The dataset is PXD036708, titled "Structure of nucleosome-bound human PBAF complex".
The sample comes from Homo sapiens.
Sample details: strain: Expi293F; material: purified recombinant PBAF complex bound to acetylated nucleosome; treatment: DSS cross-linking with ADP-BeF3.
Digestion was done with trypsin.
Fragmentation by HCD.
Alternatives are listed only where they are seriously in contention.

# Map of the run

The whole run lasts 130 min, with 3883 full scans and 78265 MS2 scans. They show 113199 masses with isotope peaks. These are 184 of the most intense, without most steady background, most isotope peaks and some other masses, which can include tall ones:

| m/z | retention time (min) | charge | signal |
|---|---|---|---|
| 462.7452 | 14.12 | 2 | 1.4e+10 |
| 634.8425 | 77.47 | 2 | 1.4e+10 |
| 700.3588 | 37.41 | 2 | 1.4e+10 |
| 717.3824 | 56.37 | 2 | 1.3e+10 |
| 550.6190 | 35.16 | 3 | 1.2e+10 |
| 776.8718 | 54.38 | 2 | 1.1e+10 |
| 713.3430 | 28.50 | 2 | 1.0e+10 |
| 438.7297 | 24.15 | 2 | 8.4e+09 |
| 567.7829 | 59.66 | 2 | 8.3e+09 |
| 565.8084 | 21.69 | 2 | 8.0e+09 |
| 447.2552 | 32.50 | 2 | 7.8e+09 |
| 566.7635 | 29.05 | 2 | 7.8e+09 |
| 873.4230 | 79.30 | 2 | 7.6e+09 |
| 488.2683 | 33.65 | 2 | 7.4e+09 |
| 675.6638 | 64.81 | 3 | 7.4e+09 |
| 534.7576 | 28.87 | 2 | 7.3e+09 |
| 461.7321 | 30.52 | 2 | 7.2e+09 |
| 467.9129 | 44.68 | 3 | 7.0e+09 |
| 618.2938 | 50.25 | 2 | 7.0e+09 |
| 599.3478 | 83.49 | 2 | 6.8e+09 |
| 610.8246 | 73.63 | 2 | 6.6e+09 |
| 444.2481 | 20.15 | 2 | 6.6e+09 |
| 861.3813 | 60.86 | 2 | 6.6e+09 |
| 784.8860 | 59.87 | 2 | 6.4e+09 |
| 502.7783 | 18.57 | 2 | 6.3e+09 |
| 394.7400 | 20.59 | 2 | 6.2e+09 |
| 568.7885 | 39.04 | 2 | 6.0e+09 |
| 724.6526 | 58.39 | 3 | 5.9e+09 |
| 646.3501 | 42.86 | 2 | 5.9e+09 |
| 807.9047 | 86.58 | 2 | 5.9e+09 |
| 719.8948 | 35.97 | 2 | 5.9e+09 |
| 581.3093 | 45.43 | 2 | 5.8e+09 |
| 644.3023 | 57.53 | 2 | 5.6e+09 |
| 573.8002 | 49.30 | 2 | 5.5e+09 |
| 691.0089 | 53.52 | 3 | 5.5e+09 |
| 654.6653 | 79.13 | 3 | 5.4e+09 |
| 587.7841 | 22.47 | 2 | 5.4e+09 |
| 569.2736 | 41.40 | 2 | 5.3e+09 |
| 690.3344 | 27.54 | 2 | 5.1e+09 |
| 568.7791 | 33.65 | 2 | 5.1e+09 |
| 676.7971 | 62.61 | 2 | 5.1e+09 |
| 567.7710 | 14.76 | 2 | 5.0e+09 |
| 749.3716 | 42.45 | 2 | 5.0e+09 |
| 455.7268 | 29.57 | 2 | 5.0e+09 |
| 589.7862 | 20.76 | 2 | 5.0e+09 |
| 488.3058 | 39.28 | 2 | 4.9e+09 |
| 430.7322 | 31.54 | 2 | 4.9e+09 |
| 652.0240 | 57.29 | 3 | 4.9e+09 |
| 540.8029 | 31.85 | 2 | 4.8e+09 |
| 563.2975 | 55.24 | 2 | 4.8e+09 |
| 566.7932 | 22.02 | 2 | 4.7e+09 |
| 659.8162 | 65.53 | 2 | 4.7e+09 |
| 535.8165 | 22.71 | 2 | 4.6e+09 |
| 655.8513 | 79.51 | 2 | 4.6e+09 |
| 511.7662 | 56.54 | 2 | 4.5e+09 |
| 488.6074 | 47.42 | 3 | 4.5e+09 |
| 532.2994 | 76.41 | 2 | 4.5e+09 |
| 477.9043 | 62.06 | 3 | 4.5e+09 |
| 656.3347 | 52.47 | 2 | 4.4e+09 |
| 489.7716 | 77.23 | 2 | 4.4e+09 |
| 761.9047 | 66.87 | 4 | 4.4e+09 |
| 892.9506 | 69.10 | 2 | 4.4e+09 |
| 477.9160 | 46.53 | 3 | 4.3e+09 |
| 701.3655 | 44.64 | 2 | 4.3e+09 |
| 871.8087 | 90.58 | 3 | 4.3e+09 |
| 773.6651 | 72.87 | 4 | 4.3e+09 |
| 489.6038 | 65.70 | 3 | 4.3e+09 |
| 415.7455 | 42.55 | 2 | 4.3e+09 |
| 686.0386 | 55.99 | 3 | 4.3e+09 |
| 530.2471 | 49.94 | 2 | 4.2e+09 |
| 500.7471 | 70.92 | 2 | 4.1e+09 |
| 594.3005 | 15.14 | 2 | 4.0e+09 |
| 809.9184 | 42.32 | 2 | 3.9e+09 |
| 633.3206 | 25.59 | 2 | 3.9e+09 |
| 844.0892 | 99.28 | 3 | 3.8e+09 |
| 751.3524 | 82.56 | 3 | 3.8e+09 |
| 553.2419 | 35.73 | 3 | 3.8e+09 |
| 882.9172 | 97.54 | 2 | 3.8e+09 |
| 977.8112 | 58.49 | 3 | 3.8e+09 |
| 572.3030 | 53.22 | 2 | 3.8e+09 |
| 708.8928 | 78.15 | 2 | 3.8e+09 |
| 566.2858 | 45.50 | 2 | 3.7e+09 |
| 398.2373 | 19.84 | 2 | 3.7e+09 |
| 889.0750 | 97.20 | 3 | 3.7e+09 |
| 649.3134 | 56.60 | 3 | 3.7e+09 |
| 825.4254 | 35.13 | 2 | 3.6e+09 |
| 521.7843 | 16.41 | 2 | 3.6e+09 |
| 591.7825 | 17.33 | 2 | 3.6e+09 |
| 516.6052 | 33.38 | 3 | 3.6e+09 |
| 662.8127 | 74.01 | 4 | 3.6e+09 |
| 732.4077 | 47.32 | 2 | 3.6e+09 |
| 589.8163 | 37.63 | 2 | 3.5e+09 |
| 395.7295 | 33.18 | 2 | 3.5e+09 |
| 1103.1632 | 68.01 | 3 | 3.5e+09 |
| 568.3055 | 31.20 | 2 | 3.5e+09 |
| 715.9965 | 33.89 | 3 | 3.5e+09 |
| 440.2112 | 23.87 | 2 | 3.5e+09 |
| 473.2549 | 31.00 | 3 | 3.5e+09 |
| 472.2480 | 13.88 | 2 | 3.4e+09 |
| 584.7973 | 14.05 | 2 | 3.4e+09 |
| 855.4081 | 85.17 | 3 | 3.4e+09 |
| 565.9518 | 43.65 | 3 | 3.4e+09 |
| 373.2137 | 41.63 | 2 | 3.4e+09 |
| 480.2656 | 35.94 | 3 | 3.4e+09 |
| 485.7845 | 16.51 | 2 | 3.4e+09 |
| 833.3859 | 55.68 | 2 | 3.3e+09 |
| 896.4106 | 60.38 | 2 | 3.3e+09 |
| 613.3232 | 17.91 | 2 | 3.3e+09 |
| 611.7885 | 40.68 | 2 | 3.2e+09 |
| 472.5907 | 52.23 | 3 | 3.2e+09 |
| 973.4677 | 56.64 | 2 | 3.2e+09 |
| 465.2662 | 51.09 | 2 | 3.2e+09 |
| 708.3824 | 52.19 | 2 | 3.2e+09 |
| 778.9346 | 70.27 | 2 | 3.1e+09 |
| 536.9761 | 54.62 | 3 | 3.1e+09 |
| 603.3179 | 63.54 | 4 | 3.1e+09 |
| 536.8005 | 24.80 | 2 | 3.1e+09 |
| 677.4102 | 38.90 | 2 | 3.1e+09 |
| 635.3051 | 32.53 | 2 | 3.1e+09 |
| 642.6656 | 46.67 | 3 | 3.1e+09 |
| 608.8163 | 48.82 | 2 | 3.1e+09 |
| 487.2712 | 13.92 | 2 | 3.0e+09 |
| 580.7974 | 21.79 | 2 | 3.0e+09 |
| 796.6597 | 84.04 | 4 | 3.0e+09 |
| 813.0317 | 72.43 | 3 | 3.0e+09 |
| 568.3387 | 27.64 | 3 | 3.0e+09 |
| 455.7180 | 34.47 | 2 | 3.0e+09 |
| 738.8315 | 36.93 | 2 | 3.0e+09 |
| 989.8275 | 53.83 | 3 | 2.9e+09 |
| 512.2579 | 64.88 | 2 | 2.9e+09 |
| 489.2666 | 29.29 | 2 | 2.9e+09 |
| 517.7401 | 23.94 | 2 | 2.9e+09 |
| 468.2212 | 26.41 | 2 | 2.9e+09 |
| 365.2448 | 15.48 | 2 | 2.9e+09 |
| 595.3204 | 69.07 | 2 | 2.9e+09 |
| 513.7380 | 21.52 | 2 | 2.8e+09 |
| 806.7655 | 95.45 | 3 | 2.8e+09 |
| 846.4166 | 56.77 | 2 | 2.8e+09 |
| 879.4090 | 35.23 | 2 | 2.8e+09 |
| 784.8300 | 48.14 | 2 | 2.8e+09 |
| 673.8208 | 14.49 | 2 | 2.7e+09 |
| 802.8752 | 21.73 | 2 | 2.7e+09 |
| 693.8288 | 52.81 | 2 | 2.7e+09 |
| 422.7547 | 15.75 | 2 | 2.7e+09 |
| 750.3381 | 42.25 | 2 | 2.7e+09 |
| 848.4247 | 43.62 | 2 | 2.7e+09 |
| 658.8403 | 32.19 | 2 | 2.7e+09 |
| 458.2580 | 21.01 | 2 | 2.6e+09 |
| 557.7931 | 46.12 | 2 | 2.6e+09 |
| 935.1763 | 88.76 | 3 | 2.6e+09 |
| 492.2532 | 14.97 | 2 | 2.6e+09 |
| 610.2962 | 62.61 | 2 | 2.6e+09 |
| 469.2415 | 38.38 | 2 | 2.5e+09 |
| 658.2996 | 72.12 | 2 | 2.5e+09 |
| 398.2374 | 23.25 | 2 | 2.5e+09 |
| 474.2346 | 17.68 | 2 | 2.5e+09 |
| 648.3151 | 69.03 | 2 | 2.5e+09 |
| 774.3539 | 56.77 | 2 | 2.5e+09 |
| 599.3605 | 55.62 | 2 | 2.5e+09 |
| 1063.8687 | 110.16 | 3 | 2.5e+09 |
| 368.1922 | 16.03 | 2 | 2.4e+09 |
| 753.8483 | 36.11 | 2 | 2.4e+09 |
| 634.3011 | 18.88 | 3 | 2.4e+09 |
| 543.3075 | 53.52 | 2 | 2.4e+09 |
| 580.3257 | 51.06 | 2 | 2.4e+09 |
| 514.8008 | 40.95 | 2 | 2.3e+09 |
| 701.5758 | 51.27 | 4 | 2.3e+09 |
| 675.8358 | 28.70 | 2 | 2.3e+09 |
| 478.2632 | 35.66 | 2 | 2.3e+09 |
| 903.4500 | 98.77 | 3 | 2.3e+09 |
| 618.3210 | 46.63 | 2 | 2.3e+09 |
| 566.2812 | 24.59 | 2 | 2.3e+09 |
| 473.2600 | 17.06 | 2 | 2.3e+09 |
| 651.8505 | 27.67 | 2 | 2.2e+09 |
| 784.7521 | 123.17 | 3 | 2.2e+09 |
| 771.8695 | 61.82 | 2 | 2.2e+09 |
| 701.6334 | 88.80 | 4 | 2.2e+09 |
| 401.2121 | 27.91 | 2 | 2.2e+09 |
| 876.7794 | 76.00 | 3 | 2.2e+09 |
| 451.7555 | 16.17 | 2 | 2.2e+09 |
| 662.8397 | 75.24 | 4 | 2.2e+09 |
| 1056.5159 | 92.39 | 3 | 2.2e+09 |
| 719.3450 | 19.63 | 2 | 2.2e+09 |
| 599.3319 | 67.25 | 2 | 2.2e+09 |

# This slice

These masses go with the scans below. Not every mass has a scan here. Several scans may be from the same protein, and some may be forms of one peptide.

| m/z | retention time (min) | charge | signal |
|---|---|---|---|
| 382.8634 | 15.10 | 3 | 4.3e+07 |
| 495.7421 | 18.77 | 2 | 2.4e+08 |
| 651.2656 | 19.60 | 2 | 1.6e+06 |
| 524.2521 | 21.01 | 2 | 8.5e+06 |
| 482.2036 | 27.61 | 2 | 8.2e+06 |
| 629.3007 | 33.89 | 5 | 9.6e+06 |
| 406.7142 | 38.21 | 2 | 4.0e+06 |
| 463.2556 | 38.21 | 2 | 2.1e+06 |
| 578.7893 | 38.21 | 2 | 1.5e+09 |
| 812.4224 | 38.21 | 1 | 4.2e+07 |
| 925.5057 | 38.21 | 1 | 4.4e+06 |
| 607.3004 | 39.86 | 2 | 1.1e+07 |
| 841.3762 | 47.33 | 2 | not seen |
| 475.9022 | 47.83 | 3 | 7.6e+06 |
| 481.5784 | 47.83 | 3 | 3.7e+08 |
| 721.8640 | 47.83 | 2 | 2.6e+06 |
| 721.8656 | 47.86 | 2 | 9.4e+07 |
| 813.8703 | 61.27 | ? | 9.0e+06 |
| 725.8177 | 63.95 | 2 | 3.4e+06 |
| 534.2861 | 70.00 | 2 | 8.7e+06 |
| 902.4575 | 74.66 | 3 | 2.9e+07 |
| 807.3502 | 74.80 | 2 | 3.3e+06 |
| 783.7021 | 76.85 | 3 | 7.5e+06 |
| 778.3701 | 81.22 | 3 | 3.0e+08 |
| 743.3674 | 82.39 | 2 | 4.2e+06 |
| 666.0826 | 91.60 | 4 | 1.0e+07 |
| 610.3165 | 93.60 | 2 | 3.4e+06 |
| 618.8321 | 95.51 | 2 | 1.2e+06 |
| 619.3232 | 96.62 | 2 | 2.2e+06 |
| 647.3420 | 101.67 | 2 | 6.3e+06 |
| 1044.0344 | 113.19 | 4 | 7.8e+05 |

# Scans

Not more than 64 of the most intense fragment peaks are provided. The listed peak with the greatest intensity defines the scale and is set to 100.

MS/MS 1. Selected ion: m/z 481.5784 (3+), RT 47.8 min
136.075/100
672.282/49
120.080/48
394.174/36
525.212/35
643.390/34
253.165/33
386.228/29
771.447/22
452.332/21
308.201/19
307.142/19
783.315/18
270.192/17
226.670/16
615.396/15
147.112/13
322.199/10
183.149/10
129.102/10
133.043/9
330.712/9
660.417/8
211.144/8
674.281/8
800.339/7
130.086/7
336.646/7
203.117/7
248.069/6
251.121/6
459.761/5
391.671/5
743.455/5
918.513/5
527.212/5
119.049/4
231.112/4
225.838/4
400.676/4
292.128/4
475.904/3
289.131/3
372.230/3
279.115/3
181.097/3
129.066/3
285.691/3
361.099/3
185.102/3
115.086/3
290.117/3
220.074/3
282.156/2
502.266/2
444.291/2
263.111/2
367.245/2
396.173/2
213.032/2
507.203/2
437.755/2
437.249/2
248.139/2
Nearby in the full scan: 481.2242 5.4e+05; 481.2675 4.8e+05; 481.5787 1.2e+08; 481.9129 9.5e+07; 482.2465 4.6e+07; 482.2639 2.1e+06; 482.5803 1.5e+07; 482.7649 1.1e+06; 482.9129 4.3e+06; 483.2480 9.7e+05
Fragment assignments: [(120.080, "imm. F"), (129.102, "y1-H2O"), (130.086, "y1-NH3"), (133.043, "imm. C(cam)"), (136.075, "imm. Y"), (147.112, "y1"), (183.149, "int. PL-CO"), (211.144, "int. PL"), (220.074, "int. SC[Carbamidomethyl]-CO"), (248.069, "int. SC[Carbamidomethyl]"), (251.121, "int. FM-CO"), (253.165, "b2-NH3"), (263.111, "y4++"), (270.192, "b2"), (279.115, "int. FM"), (289.131, "y2-H2O"), (290.117, "y2-NH3"), (292.128, "int. YQ"), (307.142, "y2"), (322.199, "b5++"), (336.646, "y5++"), (367.245, "b3"), (386.228, "b6++"), (391.671, "y6-H2O++"), (394.174, "y3"), (400.676, "y6++"), (459.761, "b7++"), (475.904, "precursor-NH3+++"), (502.266, "int. PLYQ"), (507.203, "y4-H2O"), (525.212, "y4"), (615.396, "a5"), (643.390, "b5"), (672.282, "y5"), (743.455, "a6"), (771.447, "b6"), (783.315, "y6-NH3"), (800.339, "y6"), (918.513, "b7")]
Peptide candidates:
* LRPLYQFMSC[Carbamidomethyl]K - 99%

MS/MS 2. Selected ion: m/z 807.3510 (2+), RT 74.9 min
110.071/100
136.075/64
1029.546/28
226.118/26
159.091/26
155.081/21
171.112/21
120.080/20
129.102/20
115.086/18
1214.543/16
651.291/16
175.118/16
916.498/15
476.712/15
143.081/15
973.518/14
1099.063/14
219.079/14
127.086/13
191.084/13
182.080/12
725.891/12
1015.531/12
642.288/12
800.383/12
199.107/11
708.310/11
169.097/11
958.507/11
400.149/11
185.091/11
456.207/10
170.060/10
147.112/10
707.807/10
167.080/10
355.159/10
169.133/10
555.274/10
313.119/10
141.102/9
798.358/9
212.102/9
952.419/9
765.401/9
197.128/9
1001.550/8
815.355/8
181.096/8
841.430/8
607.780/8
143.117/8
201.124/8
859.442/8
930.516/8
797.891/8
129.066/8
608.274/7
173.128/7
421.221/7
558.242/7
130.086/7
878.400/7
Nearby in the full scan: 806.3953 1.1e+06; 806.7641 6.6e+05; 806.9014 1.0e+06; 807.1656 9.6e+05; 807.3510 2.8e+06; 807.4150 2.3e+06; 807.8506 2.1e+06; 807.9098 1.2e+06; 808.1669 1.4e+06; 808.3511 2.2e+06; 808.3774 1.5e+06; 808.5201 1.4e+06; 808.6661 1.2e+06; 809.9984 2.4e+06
Fragment assignments: [(110.071, "imm. H"), (136.075, "imm. Y"), (171.112, "a2"), (181.096, "b2-H2O"), (182.080, "y1"), (191.084, "int. SM-CO"), (199.107, "b2"), (219.079, "int. SM"), (226.118, "int. PQ"), (313.119, "y2"), (355.159, "int. PQE"), (400.149, "y3"), (456.207, "b4"), (476.712, "b8++"), (555.274, "b5"), (558.242, "b9++"), (607.780, "b10++"), (642.288, "b11-H2O++"), (651.291, "b11++"), (707.807, "b12-H2O++"), (708.310, "b12-H2O++ M+1"), (815.355, "b7"), (952.419, "b8"), (1214.543, "b10")]
Peptide candidates:
* TPQEVMEHYVSMY - 98%

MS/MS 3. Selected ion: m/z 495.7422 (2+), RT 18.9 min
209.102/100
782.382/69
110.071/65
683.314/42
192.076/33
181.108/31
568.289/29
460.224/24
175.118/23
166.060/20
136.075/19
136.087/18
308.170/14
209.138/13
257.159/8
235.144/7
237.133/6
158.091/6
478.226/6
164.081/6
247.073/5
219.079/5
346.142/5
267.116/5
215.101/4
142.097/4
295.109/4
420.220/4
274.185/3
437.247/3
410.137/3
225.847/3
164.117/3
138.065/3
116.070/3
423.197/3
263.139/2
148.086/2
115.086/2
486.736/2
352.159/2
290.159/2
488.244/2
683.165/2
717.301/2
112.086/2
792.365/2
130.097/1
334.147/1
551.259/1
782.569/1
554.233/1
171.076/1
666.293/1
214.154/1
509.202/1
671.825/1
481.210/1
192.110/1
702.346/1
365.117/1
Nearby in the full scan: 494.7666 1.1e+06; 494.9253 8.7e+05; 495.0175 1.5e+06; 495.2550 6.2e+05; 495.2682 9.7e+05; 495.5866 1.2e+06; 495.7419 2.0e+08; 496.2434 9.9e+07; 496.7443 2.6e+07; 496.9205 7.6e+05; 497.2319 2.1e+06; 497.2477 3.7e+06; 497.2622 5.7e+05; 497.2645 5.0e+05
Fragment assignments: [(110.071, "imm. H"), (112.086, "imm. R-NH3"), (136.075, "imm. Y"), (158.091, "y1-NH3"), (175.118, "y1"), (181.108, "a2"), (209.102, "b2"), (209.138, "int. HV-CO"), (215.101, "int. VD"), (219.079, "int. DM-CO"), (235.144, "int. YV-CO"), (237.133, "int. HV"), (247.073, "int. DM"), (257.159, "y2-NH3"), (263.139, "int. YV"), (267.116, "int. MY-CO"), (274.185, "y2"), (290.159, "b3-H2O"), (295.109, "int. MY"), (308.170, "b3"), (346.142, "int. VDM"), (352.159, "int. HVD"), (410.137, "int. DMY"), (420.220, "y3-NH3"), (423.197, "b4"), (437.247, "y3"), (460.224, "y7++"), (486.736, "precursor-H2O++"), (509.202, "int. VDMY"), (551.259, "y4-NH3"), (554.233, "b5"), (568.289, "y4"), (666.293, "y5-NH3"), (683.314, "y5"), (717.301, "b6"), (782.382, "y6")]
Peptide candidates:
* AHVDMYVR - 99%

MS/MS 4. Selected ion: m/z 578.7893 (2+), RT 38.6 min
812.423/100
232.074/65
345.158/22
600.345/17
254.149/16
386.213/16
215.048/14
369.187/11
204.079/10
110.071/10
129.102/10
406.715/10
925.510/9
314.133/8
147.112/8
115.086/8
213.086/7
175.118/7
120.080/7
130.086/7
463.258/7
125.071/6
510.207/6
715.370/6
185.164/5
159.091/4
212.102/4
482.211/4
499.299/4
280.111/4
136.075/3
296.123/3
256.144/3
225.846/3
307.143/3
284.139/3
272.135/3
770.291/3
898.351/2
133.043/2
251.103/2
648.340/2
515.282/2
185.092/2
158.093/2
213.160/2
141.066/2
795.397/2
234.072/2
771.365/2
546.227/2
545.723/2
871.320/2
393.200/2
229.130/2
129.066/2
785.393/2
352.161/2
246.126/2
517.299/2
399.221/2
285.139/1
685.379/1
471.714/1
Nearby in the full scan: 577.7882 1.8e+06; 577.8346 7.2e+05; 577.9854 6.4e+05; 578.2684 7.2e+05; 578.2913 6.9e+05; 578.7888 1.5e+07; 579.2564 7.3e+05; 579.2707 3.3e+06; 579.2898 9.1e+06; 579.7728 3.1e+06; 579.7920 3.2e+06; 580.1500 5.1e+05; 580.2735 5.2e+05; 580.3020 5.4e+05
Fragment assignments: [(133.043, "imm. C(cam)"), (158.093, "y1-NH3"), (175.118, "y1"), (185.092, "int. PD-CO"), (204.079, "a2"), (212.102, "int. PN"), (213.086, "int. PD"), (232.074, "b2"), (272.135, "y2-NH3"), (296.123, "int. PDT-H2O"), (314.133, "int. PDT"), (345.158, "b3"), (369.187, "y3-NH3"), (386.213, "y3"), (406.715, "y7++"), (463.258, "y8++"), (499.299, "y4"), (600.345, "y5"), (715.370, "y6"), (771.365, "b7"), (795.397, "y7-NH3"), (812.423, "y7"), (925.510, "y8")]
Peptide candidates:
* AC[Carbamidomethyl]IPDTIPNR - 99%

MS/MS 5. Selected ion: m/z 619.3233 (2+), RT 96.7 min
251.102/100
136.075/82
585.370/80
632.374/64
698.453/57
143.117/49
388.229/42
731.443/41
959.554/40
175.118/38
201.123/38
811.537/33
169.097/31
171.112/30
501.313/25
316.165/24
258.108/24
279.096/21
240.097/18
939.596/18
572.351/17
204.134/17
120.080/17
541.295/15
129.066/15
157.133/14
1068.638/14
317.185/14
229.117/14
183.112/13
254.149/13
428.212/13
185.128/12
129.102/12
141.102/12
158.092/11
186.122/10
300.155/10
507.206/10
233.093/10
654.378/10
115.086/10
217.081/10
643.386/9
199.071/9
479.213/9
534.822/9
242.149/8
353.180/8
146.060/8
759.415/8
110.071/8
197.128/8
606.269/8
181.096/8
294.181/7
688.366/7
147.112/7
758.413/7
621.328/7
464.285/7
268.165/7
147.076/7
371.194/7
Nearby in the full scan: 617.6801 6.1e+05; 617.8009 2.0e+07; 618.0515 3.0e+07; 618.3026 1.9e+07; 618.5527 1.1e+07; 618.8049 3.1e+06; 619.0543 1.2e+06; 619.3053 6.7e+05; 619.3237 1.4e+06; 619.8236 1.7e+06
Fragment assignments: [(120.080, "imm. F"), (129.102, "y1-H2O"), (136.075, "imm. Y"), (147.112, "y1"), (186.122, "y2-H2O"), (204.134, "y2"), (251.102, "a2"), (268.165, "y5++"), (279.096, "b2"), (316.165, "int. PAF"), (464.285, "y4"), (479.213, "a4"), (507.206, "b4"), (606.269, "b5"), (632.374, "y6"), (731.443, "y7"), (959.554, "y9")]
Peptide candidates:
* DYN[Deamidated]LVPAFLGK - 98%

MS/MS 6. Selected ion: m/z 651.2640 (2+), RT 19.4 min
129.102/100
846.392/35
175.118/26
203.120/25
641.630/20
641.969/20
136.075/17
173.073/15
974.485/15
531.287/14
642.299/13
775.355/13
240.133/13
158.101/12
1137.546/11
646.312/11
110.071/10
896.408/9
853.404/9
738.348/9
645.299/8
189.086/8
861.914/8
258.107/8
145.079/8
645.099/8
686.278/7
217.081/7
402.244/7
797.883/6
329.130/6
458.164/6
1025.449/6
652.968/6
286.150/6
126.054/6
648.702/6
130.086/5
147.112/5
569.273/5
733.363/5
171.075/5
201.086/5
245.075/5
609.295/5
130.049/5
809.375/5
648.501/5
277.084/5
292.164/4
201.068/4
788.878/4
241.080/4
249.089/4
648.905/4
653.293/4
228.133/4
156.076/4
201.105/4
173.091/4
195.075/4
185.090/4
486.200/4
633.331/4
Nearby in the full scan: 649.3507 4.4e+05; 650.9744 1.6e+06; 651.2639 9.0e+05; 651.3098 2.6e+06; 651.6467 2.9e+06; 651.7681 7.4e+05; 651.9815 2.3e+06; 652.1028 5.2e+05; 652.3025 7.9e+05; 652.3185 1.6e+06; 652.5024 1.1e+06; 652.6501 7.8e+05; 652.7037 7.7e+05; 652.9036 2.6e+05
Fragment assignments: [(136.075, "imm. Y"), (175.118, "y1"), (249.089, "a2"), (277.084, "b2"), (609.295, "y5"), (809.375, "y7"), (896.408, "y8"), (1025.449, "y9")]
Peptide candidates:
* M[Oxidation]EESAEYEAAR - 90%
Further peaks fit a co-eluting peptide: MVQEAEKYKAEDEVQR (3+), giving y3 402.244, y4 531.287, y5 646.312, y6 775.355, y7 846.392, y8 974.485, y9 1137.546

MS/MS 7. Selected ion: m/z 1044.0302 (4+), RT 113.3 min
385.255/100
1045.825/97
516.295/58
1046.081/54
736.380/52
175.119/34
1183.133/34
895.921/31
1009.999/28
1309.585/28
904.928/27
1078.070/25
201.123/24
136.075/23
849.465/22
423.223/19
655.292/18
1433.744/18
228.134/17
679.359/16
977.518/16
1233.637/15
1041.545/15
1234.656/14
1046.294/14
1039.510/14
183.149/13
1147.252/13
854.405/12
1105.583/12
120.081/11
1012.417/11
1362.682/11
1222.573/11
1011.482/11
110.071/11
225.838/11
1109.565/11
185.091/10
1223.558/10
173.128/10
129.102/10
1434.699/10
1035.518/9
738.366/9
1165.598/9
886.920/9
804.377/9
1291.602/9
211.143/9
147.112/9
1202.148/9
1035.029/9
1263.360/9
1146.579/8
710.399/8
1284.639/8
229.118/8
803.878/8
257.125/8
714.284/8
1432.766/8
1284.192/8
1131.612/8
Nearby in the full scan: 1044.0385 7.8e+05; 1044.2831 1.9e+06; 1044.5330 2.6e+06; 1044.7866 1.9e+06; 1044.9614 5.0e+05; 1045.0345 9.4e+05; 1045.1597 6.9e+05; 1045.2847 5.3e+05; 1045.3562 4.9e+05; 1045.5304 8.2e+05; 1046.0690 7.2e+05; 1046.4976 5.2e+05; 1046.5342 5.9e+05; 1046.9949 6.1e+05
Fragment assignments: [(110.071, "imm. H"), (136.075, "imm. Y"), (173.128, "a2"), (175.119, "y1"), (183.149, "int. PL-CO"), (185.091, "int. PS"), (201.123, "b2"), (211.143, "int. PL"), (229.118, "int. LD"), (257.125, "int. QQ"), (385.255, "y3"), (423.223, "int. PPLD"), (516.295, "y4"), (655.292, "b13++"), (679.359, "y5"), (714.284, "b6"), (736.380, "y6"), (803.878, "b16++"), (804.377, "b16++ M+1"), (849.465, "y7"), (854.405, "b17++"), (895.921, "b18-H2O++"), (904.928, "b18++"), (977.518, "y8"), (1009.999, "b20++"), (1012.417, "b10"), (1078.070, "y19++"), (1105.583, "y9"), (1183.133, "y21++"), (1233.637, "y10"), (1284.192, "y23++"), (1309.585, "b13"), (1362.682, "y11"), (1432.766, "y26++")]
Peptide candidates:
* VTDHTC[Carbamidomethyl]PSGGPLSPSLTTPLPPLDISVAEQQQLGYMPLR - 99%

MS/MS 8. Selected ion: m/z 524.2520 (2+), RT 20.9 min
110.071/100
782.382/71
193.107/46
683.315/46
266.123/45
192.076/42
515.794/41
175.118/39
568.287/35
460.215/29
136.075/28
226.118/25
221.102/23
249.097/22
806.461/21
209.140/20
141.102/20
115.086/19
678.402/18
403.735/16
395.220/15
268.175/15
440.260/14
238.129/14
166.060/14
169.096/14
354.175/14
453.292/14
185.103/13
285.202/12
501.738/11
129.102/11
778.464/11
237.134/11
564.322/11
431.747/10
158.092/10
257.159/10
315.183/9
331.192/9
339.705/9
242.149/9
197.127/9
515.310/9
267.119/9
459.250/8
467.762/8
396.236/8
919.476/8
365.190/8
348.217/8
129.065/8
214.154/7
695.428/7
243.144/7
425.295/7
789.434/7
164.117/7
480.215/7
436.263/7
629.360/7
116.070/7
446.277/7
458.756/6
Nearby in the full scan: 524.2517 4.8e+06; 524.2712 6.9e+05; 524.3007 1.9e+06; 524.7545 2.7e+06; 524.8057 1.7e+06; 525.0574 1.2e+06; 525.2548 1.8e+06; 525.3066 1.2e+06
Compared with scan 3, this peptide measures about 57.02 Da heavier. Shared peaks include that scan's y1, y4, y5 and y6. Shifted by that mass: that scan's b2 to 266.123, b3 to 365.190, b4 to 480.215.
Fragment assignments: [(110.071, "imm. H"), (129.065, "b1"), (136.075, "imm. Y"), (158.092, "y1-NH3"), (175.118, "y1"), (238.129, "a2"), (257.159, "y2-NH3"), (266.123, "b2"), (365.190, "b3"), (480.215, "b4"), (568.287, "y4"), (683.315, "y5"), (782.382, "y6")]
Peptide candidates:
* [Carbamidomethyl]-AHVDMYVR - 70%
* AH[Carbamidomethyl]VDMYVR - 15%
The site of the modification is ambiguous.

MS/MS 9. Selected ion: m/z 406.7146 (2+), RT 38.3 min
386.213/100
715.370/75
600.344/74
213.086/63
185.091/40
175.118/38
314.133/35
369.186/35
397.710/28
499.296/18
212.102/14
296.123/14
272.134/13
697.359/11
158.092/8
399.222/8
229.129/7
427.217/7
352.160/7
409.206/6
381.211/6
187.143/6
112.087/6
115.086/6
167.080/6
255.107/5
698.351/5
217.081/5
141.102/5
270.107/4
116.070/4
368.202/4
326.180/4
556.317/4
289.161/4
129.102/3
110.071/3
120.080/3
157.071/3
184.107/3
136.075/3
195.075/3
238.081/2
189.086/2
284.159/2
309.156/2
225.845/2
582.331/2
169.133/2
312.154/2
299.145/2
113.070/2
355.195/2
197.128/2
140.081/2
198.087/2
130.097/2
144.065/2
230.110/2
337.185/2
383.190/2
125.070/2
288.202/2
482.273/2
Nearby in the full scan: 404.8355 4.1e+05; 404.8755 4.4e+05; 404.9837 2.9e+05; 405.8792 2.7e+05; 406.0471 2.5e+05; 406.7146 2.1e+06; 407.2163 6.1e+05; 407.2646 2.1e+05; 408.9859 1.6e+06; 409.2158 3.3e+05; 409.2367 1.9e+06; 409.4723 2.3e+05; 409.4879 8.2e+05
Against scan 4, this peptide measures about 344.15 Da lighter. The two peak together, so the shorter may have broken off the longer in the ion source. Recurring here: that scan's y1, y3, y4, y5 and y6. Moved by the same mass: scan 4's b7 to 427.217 (b4 here).
Fragment assignments: [(112.087, "imm. R-NH3"), (158.092, "y1-NH3"), (175.118, "y1"), (184.107, "int. PN-CO"), (185.091, "a2"), (189.086, "int. DT-CO"), (195.075, "b2-H2O"), (212.102, "int. PN"), (213.086, "b2"), (217.081, "int. DT"), (272.134, "y2-NH3"), (289.161, "y2"), (296.123, "b3-H2O"), (314.133, "b3"), (368.202, "y3-H2O"), (369.186, "y3-NH3"), (386.213, "y3"), (397.710, "precursor-H2O++"), (399.222, "a4"), (409.206, "b4-H2O"), (427.217, "b4"), (482.273, "y4-NH3"), (499.296, "y4"), (582.331, "y5-H2O"), (600.344, "y5"), (697.359, "y6-H2O"), (715.370, "y6")]
Peptide candidates:
* PDTIPNR - 99%

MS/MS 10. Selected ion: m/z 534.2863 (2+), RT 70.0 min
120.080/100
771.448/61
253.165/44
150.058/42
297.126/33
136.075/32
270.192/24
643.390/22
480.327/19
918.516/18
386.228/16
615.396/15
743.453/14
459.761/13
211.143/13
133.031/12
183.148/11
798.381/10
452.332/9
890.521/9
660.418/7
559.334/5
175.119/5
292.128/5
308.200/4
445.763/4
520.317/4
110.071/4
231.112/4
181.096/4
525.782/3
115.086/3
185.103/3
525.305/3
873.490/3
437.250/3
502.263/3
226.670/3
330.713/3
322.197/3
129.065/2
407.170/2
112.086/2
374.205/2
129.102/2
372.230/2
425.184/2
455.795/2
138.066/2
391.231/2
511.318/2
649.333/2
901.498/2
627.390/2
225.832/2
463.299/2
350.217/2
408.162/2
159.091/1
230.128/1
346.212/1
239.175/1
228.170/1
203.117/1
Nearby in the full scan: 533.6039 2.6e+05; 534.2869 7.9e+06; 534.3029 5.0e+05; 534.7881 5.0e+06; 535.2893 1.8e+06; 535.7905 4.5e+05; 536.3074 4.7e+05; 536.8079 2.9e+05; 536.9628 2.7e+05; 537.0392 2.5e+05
Compared with scan 1, the neutral mass is about 375.16 Da lighter. Shared peaks include scan 1's b2, b5, b5++, b6, b6++, b7 and b7++. Shifted by that mass: that scan's y4 to 150.058 (y1 here), y5 to 297.126 (y2 here), y6 to 425.184 (y3 here).
Fragment assignments: [(112.086, "imm. R-NH3"), (120.080, "imm. F"), (136.075, "imm. Y"), (150.058, "y1"), (183.148, "int. PL-CO"), (211.143, "int. PL"), (253.165, "b2-NH3"), (270.192, "b2"), (292.128, "int. YQ"), (297.126, "y2"), (322.197, "b5++"), (350.217, "b3-NH3"), (374.205, "int. PLY"), (386.228, "b6++"), (407.170, "y3-H2O"), (425.184, "y3"), (452.332, "a4"), (459.761, "b7++"), (463.299, "b4-NH3"), (480.327, "b4"), (502.263, "int. PLYQ"), (615.396, "a5"), (643.390, "b5"), (649.333, "int. PLYQF"), (743.453, "a6"), (771.448, "b6"), (798.381, "y6"), (890.521, "a7"), (901.498, "b7-NH3"), (918.516, "b7")]
Peptide candidates:
* LRPLYQFM - 95%

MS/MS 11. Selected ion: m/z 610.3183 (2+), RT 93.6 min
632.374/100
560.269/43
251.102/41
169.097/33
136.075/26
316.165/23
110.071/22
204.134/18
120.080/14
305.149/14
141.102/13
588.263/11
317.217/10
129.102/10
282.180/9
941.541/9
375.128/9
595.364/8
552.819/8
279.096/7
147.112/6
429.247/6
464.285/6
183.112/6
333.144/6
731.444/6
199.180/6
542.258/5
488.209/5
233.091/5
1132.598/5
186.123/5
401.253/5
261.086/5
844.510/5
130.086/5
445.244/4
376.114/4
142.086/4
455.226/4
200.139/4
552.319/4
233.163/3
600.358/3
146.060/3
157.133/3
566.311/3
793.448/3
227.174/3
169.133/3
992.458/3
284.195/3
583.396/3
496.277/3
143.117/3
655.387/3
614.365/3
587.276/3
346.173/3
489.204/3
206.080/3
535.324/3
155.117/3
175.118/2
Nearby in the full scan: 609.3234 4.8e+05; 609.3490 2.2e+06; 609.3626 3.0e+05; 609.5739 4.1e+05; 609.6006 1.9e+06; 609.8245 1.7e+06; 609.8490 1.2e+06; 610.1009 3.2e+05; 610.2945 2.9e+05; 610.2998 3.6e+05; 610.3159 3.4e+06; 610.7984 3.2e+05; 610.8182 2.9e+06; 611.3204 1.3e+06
Compared with scan 5, this peptide measures about 18.01 Da lighter. Recurring here: scan 5's b2, y1, y2, y4, y6 and y7. Shifted by that mass: scan 5's b5 to 588.263, y9 to 941.541.
Fragment assignments: [(120.080, "imm. F"), (129.102, "y1-H2O"), (130.086, "y1-NH3"), (136.075, "imm. Y"), (141.102, "int. PA-CO"), (147.112, "y1"), (169.097, "int. PA"), (186.123, "y2-H2O"), (204.134, "y2"), (251.102, "a2"), (261.086, "b2-H2O"), (279.096, "b2"), (316.165, "int. PAF"), (317.217, "y3"), (376.114, "b3"), (429.247, "int. PAFL"), (464.285, "y4"), (535.324, "y5"), (560.269, "a5"), (588.263, "b5"), (632.374, "y6"), (731.444, "y7"), (941.541, "y9")]
Peptide candidates:
* DYN[Ammonia-loss]LVPAFLGK - 70%

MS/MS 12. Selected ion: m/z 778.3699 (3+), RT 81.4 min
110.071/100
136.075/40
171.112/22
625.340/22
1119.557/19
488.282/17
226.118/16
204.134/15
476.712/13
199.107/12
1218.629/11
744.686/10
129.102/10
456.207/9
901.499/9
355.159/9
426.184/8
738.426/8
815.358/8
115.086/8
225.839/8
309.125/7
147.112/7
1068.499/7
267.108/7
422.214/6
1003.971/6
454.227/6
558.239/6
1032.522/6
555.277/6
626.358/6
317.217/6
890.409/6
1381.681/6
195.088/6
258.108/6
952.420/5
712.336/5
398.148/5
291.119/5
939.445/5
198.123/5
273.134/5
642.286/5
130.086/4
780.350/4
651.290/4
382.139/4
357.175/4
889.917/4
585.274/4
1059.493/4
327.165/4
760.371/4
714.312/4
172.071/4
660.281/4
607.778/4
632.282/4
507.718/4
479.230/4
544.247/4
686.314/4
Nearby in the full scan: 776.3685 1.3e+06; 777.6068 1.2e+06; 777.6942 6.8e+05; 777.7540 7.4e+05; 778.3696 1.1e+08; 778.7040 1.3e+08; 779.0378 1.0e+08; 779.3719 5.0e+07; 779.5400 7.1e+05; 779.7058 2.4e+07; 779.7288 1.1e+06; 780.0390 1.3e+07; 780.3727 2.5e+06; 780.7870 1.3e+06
Relative to scan 2, the neutral mass is about 719.40 Da heavier. Shared peaks include scan 2's b4, b5, b7, b8, b8++, b9++, b10++ and b11++. Moved by the same mass: that scan's y2 to 1032.522 (y9 here), y3 to 1119.557 (y10 here).
Fragment assignments: [(110.071, "imm. H"), (129.102, "y1-H2O"), (130.086, "y1-NH3"), (136.075, "imm. Y"), (147.112, "y1"), (171.112, "a2"), (172.071, "int. GN"), (195.088, "int. HG"), (198.123, "int. PQ-CO"), (199.107, "b2"), (204.134, "y2"), (226.118, "int. PQ"), (258.108, "int. QE"), (267.108, "int. EH"), (317.217, "y3"), (327.165, "b3"), (355.159, "int. PQE"), (357.175, "int. QEV"), (382.139, "int. SMY"), (398.148, "int. MEH"), (422.214, "int. IHGN"), (454.227, "int. PQEV"), (456.207, "b4"), (476.712, "b8++"), (488.282, "y5"), (555.277, "b5"), (558.239, "b9++"), (607.778, "b10++"), (625.340, "y6"), (642.286, "b11-H2O++"), (651.290, "b11++"), (686.314, "b6"), (712.336, "y18+++"), (714.312, "int. PQEVME"), (738.426, "y7"), (744.686, "y19+++"), (815.358, "b7"), (889.917, "y15++"), (939.445, "y16++"), (952.420, "b8"), (1003.971, "y17++"), (1032.522, "y9"), (1059.493, "y18-NH3++"), (1119.557, "y10"), (1218.629, "y11"), (1381.681, "y12")]
Peptide candidates:
* TPQEVMEHYVSMYIHGNLGK - 99%

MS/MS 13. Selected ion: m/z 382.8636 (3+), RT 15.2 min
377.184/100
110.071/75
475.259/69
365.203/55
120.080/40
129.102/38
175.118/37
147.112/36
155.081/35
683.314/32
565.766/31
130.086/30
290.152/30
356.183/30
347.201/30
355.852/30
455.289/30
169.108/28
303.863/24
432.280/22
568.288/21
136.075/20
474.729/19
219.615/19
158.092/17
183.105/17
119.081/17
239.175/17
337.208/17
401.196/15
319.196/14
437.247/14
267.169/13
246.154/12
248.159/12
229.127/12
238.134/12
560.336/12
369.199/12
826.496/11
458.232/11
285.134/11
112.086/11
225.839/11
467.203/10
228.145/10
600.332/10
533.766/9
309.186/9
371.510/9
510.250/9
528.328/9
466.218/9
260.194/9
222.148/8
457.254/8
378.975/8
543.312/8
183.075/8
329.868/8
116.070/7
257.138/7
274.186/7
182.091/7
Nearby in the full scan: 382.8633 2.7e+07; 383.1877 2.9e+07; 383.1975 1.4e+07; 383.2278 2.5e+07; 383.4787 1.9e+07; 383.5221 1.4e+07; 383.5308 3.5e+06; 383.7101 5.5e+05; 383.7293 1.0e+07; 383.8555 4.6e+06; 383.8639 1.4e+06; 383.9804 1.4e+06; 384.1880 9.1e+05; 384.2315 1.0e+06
Compared with scan 3, the neutral mass is about 156.10 Da heavier. Recurring here: that scan's y1, y2, y3, y4 and y5. Shifted by that mass: scan 3's b2 to 365.203 (b3 here).
Fragment assignments: [(110.071, "imm. H"), (112.086, "imm. R-NH3"), (136.075, "imm. Y"), (158.092, "y1-NH3"), (175.118, "y1"), (183.105, "b3++"), (228.145, "b2"), (274.186, "y2"), (290.152, "b5++"), (337.208, "a3"), (365.203, "b3"), (377.184, "precursor-NH3+++"), (437.247, "y3"), (568.288, "y4"), (683.314, "y5")]
Peptide candidates:
* RAHVDMYVR - 99%

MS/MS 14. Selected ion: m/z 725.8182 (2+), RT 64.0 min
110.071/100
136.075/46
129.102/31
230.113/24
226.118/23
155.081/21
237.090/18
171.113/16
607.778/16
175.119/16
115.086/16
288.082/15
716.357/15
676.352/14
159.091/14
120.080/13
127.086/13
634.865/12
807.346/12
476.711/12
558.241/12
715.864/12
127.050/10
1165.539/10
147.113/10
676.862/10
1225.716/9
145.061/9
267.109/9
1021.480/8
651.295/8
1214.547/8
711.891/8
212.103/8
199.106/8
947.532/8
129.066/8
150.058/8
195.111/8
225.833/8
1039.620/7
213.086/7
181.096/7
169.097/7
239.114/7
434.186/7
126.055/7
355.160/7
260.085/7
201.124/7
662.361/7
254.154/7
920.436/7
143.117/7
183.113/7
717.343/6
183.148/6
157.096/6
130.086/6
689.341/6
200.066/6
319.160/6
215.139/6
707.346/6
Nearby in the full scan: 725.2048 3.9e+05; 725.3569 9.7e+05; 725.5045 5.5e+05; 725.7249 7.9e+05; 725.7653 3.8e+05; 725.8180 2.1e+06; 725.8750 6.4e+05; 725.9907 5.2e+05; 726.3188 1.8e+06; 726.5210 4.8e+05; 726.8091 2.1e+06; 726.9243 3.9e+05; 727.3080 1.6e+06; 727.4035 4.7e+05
Against scan 2, this peptide measures about 163.07 Da lighter. Shared peaks include that scan's b2, b8++, b9++, b10, b10++ and b11++. Shifted by that mass: scan 2's y2 to 150.058 (y1 here), y3 to 237.090 (y2 here).
Fragment assignments: [(110.071, "imm. H"), (136.075, "imm. Y"), (150.058, "y1"), (171.113, "a2"), (181.096, "b2-H2O"), (199.106, "b2"), (237.090, "y2"), (355.160, "int. PQE"), (476.711, "b8++"), (558.241, "b9++"), (607.778, "b10++"), (651.295, "b11++"), (1214.547, "b10")]
Peptide candidates:
* TPQEVMEHYVSM - 50%

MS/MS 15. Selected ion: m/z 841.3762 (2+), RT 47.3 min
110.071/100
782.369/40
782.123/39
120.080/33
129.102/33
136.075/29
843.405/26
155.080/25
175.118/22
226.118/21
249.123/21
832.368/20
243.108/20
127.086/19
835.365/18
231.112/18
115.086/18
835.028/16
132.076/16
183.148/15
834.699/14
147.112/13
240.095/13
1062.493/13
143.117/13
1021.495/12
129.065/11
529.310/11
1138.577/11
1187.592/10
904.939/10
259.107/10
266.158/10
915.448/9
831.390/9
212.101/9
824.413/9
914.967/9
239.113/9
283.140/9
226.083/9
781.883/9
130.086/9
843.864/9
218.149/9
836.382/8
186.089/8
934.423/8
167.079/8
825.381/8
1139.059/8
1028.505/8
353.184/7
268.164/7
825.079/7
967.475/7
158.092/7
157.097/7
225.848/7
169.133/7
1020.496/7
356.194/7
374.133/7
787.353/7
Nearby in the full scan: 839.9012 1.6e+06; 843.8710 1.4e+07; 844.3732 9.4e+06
Fragment assignments: [(110.071, "imm. H"), (120.080, "imm. F"), (129.102, "y1-H2O"), (130.086, "y1-NH3"), (147.112, "y1"), (249.123, "a2"), (259.107, "b2-H2O"), (374.133, "b3-H2O"), (832.368, "precursor-H2O++"), (915.448, "y7"), (1062.493, "y8")]
Peptide candidates:
* EFDDLFENMHKEK - 90%

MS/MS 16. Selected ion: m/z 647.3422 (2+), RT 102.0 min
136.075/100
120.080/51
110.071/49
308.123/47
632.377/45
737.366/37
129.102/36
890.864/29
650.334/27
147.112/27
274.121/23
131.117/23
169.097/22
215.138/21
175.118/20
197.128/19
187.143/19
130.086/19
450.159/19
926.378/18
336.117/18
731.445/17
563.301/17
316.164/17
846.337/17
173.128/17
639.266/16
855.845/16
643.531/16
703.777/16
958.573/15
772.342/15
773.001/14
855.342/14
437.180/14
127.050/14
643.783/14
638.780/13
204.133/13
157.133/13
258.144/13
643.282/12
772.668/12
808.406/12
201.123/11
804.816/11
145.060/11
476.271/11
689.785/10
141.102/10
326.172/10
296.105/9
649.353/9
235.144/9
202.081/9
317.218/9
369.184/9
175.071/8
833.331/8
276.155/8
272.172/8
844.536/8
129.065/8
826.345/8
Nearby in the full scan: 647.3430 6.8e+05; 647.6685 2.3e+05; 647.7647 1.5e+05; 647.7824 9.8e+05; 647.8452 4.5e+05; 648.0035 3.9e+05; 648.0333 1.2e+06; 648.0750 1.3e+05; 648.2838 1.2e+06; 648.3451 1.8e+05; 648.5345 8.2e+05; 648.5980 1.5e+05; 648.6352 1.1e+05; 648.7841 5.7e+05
Relative to scan 5, this peptide measures about 56.04 Da heavier. Shared peaks include scan 5's y1, y2, y6 and y7.
Fragment assignments: [(120.080, "imm. F"), (129.102, "y1-H2O"), (130.086, "y1-NH3"), (136.075, "imm. Y"), (145.060, "a1"), (147.112, "y1"), (204.133, "y2"), (308.123, "a2"), (316.164, "int. PAF"), (317.218, "y3"), (336.117, "b2"), (450.159, "b3"), (632.377, "y6"), (731.445, "y7"), (844.536, "y8"), (958.573, "y9")]
Peptide candidates:
* [Carbamidomethyl]-DYNLVPAFLGK - 60%
* D[Carbamidomethyl]YNLVPAFLGK - 10%
The site of the modification is ambiguous.

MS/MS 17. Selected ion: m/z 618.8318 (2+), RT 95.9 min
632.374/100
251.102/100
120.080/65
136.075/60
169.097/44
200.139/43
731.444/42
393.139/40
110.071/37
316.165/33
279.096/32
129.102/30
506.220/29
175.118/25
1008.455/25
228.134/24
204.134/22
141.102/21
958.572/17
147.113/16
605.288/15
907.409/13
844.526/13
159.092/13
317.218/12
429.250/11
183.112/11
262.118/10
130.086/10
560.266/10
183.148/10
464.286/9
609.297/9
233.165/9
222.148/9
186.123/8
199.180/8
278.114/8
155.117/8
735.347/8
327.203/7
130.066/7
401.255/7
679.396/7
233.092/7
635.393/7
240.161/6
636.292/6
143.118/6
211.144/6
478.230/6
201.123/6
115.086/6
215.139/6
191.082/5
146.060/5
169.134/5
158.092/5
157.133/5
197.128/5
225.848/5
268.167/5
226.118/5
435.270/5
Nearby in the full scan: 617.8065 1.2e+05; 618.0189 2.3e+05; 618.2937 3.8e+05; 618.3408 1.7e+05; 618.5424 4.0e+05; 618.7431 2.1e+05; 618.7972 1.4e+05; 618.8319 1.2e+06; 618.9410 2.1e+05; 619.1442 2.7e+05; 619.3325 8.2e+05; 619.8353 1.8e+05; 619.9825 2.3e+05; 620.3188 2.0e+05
Compared with scan 5, the neutral mass is about 0.98 Da lighter. Shared peaks include scan 5's b2, y1, y2, y4, y5++, y6 and y7. Moved by the same mass: that scan's b4 to 506.220, b5 to 605.288, y9 to 958.572.
Fragment assignments: [(120.080, "imm. F"), (129.102, "y1-H2O"), (130.086, "y1-NH3"), (136.075, "imm. Y"), (141.102, "int. PA-CO"), (147.113, "y1"), (169.097, "int. PA"), (169.134, "int. VP-CO"), (186.123, "y2-H2O"), (197.128, "int. VP"), (200.139, "int. NL-CO"), (204.134, "y2"), (228.134, "int. NL"), (251.102, "a2"), (268.167, "y5++"), (278.114, "int. YN"), (279.096, "b2"), (316.165, "int. PAF"), (317.218, "y3"), (327.203, "int. NLV"), (393.139, "b3"), (429.250, "int. PAFL"), (464.286, "y4"), (478.230, "a4"), (506.220, "b4"), (605.288, "b5"), (632.374, "y6"), (731.444, "y7"), (844.526, "y8"), (958.572, "y9")]
Peptide candidates:
* DYNLVPAFLGK - 99%

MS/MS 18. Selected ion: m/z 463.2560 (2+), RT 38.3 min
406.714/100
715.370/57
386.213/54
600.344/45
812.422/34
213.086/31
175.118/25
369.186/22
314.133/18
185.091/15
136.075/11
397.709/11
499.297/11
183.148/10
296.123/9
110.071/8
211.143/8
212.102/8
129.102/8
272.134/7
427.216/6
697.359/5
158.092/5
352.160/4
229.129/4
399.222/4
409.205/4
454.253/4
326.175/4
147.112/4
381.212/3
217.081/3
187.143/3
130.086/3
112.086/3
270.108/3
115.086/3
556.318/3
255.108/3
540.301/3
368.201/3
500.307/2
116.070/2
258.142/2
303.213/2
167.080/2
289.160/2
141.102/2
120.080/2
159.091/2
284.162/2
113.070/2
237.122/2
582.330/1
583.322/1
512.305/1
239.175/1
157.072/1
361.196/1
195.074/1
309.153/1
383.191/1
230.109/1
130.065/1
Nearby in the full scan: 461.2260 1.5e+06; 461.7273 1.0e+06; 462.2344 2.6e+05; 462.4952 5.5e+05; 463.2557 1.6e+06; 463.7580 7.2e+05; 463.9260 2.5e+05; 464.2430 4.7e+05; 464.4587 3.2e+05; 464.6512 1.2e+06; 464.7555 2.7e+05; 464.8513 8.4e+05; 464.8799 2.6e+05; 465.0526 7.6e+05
Relative to scan 9, this peptide measures about 113.08 Da heavier. The two peak together, so the shorter may have broken off the longer in the ion source. Shared peaks include that scan's y1, y2, y3, y4, y5 and y6. Moved by the same mass: scan 9's b3 to 427.216 (b4 here), b4 to 540.301 (b5 here).
Fragment assignments: [(112.086, "imm. R-NH3"), (158.092, "y1-NH3"), (175.118, "y1"), (183.148, "a2"), (185.091, "int. PD-CO"), (211.143, "b2"), (212.102, "int. PN"), (213.086, "int. PD"), (217.081, "int. DT"), (272.134, "y2-NH3"), (289.160, "y2"), (296.123, "int. PDT-H2O"), (314.133, "int. PDT"), (368.201, "y3-H2O"), (369.186, "y3-NH3"), (386.213, "y3"), (397.709, "y7-H2O++"), (399.222, "a4"), (406.714, "y7++"), (409.205, "b4-H2O"), (427.216, "b4"), (454.253, "precursor-H2O++"), (499.297, "y4"), (512.305, "a5"), (540.301, "b5"), (582.330, "y5-H2O"), (583.322, "y5-NH3"), (600.344, "y5"), (697.359, "y6-H2O"), (715.370, "y6"), (812.422, "y7")]
Peptide candidates:
* IPDTIPNR - 99%

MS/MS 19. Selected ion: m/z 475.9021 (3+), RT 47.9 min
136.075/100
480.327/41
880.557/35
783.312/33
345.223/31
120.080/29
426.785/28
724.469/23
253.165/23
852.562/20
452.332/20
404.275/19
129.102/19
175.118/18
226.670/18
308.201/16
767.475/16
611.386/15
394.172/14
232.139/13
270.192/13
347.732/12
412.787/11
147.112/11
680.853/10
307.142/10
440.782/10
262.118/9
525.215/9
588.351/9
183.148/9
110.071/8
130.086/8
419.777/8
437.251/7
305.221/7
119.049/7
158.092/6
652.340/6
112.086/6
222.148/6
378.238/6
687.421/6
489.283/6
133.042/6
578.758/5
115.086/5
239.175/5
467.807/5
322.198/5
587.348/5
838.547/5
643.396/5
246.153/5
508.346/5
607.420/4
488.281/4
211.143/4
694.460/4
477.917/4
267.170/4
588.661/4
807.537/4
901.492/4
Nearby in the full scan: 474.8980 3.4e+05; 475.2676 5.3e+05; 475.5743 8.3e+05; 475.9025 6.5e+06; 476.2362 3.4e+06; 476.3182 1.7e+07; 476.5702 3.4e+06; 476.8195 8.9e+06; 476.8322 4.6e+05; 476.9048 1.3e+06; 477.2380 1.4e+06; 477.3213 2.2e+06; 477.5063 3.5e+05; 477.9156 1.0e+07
Compared with scan 1, the neutral mass is about 17.03 Da lighter. Shared peaks include scan 1's b2, b5, b5++, y1, y2, y3 and y4. Shifted by that mass: scan 1's b7 to 901.492, y6 to 783.312.
Fragment assignments: [(112.086, "imm. R-NH3"), (120.080, "imm. F"), (129.102, "y1-H2O"), (130.086, "y1-NH3"), (133.042, "imm. C(cam)"), (136.075, "imm. Y"), (147.112, "y1"), (175.118, "b3-H2O++"), (253.165, "b2-NH3"), (270.192, "b2"), (307.142, "y2"), (322.198, "b5++"), (394.172, "y3"), (452.332, "a4"), (480.327, "b4"), (525.215, "y4"), (578.758, "y9++"), (643.396, "b5"), (783.312, "y6"), (901.492, "b7")]
Peptide candidates:
* LRPLYQ[Ammonia-loss]FMSC[Carbamidomethyl]K - 75%

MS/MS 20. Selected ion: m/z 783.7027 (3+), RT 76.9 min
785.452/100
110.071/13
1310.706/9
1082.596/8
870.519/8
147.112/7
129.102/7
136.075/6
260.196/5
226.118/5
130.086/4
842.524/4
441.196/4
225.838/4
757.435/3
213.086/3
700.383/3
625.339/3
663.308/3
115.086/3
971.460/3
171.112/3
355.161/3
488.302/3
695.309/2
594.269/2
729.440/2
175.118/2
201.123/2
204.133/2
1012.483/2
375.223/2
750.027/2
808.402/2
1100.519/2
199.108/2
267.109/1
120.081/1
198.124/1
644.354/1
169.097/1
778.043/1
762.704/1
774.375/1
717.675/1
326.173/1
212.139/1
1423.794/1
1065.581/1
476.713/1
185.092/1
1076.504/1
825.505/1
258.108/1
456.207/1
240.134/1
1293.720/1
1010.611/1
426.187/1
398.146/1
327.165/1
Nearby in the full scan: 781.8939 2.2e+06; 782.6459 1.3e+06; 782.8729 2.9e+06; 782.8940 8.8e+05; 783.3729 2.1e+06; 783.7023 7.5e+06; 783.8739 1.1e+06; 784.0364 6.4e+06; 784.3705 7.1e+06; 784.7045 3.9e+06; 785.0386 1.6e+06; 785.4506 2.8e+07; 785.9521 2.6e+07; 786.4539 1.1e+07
Compared with scan 12, this peptide measures about 16.00 Da heavier. Shared peaks include that scan's b2, b3, b4, b8++, y1, y2 and y6.
Fragment assignments: [(110.071, "imm. H"), (129.102, "y1-H2O"), (130.086, "y1-NH3"), (136.075, "imm. Y"), (147.112, "y1"), (171.112, "a2"), (199.108, "b2"), (204.133, "y2"), (327.165, "b3"), (456.207, "b4"), (476.713, "b8++"), (625.339, "y6")]
Peptide candidates:
* TPQEVMEHYVSM[Oxidation]YIHGNLGK - 70%
* TPQEVM[Oxidation]EHYVSMYIHGNLGK - 15%
The site of the modification is ambiguous.

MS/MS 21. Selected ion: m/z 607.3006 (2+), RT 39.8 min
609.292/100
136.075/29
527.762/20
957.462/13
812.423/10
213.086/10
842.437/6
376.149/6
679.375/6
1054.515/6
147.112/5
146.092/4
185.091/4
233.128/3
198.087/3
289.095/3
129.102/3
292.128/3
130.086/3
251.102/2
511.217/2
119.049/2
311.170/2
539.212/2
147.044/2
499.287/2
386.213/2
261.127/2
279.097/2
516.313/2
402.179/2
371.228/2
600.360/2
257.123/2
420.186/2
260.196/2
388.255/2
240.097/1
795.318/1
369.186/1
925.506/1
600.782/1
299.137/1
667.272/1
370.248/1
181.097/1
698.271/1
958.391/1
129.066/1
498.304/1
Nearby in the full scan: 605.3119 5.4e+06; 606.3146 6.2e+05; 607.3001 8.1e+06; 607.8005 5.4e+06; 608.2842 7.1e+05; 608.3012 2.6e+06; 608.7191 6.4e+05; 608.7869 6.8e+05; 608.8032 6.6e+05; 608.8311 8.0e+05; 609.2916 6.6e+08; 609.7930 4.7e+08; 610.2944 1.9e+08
Fragment assignments: [(129.066, "b1"), (289.095, "b2"), (369.186, "y3-NH3"), (386.213, "y3"), (402.179, "b3"), (812.423, "y7"), (925.506, "y8")]
Peptide candidates:
* [Carbamidomethyl]-AC[Carbamidomethyl]IPDTIPNR - 40%

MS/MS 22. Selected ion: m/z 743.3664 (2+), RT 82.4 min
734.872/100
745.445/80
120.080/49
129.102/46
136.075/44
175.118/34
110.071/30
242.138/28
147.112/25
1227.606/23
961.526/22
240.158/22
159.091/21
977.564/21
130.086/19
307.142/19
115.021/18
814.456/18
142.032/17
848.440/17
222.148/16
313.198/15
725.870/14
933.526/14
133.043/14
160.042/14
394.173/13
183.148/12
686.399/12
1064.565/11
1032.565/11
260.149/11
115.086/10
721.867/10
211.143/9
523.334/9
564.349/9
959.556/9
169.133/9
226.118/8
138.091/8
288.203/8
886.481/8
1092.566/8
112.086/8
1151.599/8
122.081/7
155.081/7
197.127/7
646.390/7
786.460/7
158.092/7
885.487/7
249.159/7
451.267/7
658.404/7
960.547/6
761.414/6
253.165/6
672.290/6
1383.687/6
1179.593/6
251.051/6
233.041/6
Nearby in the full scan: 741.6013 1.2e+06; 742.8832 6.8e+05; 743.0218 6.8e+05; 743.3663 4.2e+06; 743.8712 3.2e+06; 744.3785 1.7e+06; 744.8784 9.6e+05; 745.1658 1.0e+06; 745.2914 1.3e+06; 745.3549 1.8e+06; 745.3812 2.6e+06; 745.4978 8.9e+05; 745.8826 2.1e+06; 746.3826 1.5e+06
Against scan 1, the neutral mass is about 43.00 Da heavier. Shared peaks include that scan's y1, y2, y3 and y5. Moved by the same mass: scan 1's b2 to 313.198, b5 to 686.399, b6 to 814.456, b7 to 961.526.
Fragment assignments: [(112.086, "imm. R-NH3"), (120.080, "imm. F"), (129.102, "a1"), (130.086, "y1-NH3"), (133.043, "imm. C(cam)"), (136.075, "imm. Y"), (147.112, "y1"), (307.142, "y2"), (313.198, "b2"), (394.173, "y3"), (523.334, "b4"), (658.404, "a5"), (672.290, "y5"), (686.399, "b5"), (786.460, "a6"), (814.456, "b6"), (933.526, "a7"), (961.526, "b7"), (1064.565, "a8"), (1092.566, "b8"), (1151.599, "a9"), (1179.593, "b9")]
Peptide candidates:
* [Carbamyl]-LRPLYQFMSC[Carbamidomethyl]K - 55%

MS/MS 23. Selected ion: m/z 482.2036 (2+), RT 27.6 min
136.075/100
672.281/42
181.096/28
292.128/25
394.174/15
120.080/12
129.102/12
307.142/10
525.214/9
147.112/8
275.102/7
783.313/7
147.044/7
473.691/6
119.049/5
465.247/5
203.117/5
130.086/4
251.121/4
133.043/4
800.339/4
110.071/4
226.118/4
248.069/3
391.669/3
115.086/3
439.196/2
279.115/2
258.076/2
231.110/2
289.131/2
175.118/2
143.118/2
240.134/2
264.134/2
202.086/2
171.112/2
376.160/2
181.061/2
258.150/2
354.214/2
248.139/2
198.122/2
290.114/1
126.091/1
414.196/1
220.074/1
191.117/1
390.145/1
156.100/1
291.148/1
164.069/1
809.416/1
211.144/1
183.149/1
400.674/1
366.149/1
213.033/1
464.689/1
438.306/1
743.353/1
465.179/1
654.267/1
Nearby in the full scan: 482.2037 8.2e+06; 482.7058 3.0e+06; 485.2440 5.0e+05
Against scan 1, this peptide measures about 479.32 Da lighter. The peaks in common include scan 1's y1, y2, y3, y4, y5, y6 and y6++. Shifted by that mass: that scan's b6 to 292.128 (b2 here), b7 to 439.196 (b3 here).
Fragment assignments: [(120.080, "imm. F"), (129.102, "y1-H2O"), (130.086, "y1-NH3"), (133.043, "imm. C(cam)"), (136.075, "imm. Y"), (147.112, "y1"), (220.074, "int. SC[Carbamidomethyl]-CO"), (248.069, "int. SC[Carbamidomethyl]"), (251.121, "int. FM-CO"), (264.134, "a2"), (275.102, "b2-NH3"), (279.115, "int. FM"), (289.131, "y2-H2O"), (290.114, "y2-NH3"), (292.128, "b2"), (307.142, "y2"), (366.149, "int. FMS"), (376.160, "y3-H2O"), (391.669, "y6-H2O++"), (394.174, "y3"), (400.674, "y6++"), (439.196, "b3"), (473.691, "precursor-NH3++"), (525.214, "y4"), (654.267, "y5-H2O"), (672.281, "y5"), (783.313, "y6-NH3"), (800.339, "y6")]
Peptide candidates:
* YQFMSC[Carbamidomethyl]K - 99%

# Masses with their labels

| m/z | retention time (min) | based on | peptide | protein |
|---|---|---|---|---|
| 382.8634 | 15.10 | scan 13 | RAHVDMYVR | TADA2B |
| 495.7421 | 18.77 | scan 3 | AHVDMYVR | TADA2B |
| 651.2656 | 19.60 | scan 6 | M[Oxidation]EESAEYEAAR | TADA2B |
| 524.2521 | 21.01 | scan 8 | [Carbamidomethyl]-AHVDMYVR (site uncertain) | TADA2B |
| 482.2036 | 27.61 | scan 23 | YQFMSC[Carbamidomethyl]K | TADA2B |
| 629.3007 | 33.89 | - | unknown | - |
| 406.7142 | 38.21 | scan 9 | PDTIPNR | TADA2B (or a close relative) |
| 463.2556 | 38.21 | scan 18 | IPDTIPNR | TADA2B |
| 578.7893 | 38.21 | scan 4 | AC[Carbamidomethyl]IPDTIPNR | TADA2B |
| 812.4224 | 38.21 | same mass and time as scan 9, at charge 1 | PDTIPNR | TADA2B (or a close relative) |
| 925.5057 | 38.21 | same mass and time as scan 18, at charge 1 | IPDTIPNR | TADA2B |
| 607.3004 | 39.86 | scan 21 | [Carbamidomethyl]-AC[Carbamidomethyl]IPDTIPNR (only a guess) | TADA2B, if the peptide is right |
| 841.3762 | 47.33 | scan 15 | EFDDLFENMHKEK | TADA2B |
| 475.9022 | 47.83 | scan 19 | LRPLYQ[Ammonia-loss]FMSC[Carbamidomethyl]K (uncertain) | TADA2B, if the peptide is right |
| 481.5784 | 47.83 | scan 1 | LRPLYQFMSC[Carbamidomethyl]K | TADA2B |
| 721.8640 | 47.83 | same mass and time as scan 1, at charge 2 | LRPLYQFMSC[Carbamidomethyl]K | TADA2B |
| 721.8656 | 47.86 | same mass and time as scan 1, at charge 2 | LRPLYQFMSC[Carbamidomethyl]K | TADA2B |
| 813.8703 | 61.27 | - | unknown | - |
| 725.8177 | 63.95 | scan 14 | TPQEVMEHYVSM (uncertain) | TADA2B, if the peptide is right |
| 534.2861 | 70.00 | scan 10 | LRPLYQFM | TADA2B |
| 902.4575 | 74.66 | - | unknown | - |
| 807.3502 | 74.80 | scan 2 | TPQEVMEHYVSMY | TADA2B |
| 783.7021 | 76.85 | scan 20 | TPQEVMEHYVSM[Oxidation]YIHGNLGK (site uncertain) | TADA2B |
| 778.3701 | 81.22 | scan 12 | TPQEVMEHYVSMYIHGNLGK | TADA2B |
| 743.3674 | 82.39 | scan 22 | [Carbamyl]-LRPLYQFMSC[Carbamidomethyl]K (uncertain) | TADA2B, if the peptide is right |
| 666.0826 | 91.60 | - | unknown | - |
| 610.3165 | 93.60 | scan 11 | DYN[Ammonia-loss]LVPAFLGK (uncertain) | TADA2B, if the peptide is right |
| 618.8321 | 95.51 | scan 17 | DYNLVPAFLGK | TADA2B |
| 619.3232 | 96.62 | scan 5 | DYN[Deamidated]LVPAFLGK | TADA2B |
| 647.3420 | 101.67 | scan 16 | [Carbamidomethyl]-DYNLVPAFLGK (uncertain) | TADA2B, if the peptide is right |
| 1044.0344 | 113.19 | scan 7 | VTDHTC[Carbamidomethyl]PSGGPLSPSLTTPLPPLDISVAEQQQLGYMPLR | TADA2B |

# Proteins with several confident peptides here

- Scans 1, 2, 3, 4, 5, 6, 7, 8, 9, 10, 12, 13, 15, 17, 18, 20 and 23: 14 peptides of Transcriptional adapter 2-beta (TADA2B, Q86TJ2). These scans cover residues 102-170, 203-211, 225-235, 259-282 and 302-312 of its 420 residues. 1 of the peptides could also come from a close relative. Scans 11, 14, 16, 19, 21 and 22 may belong here too.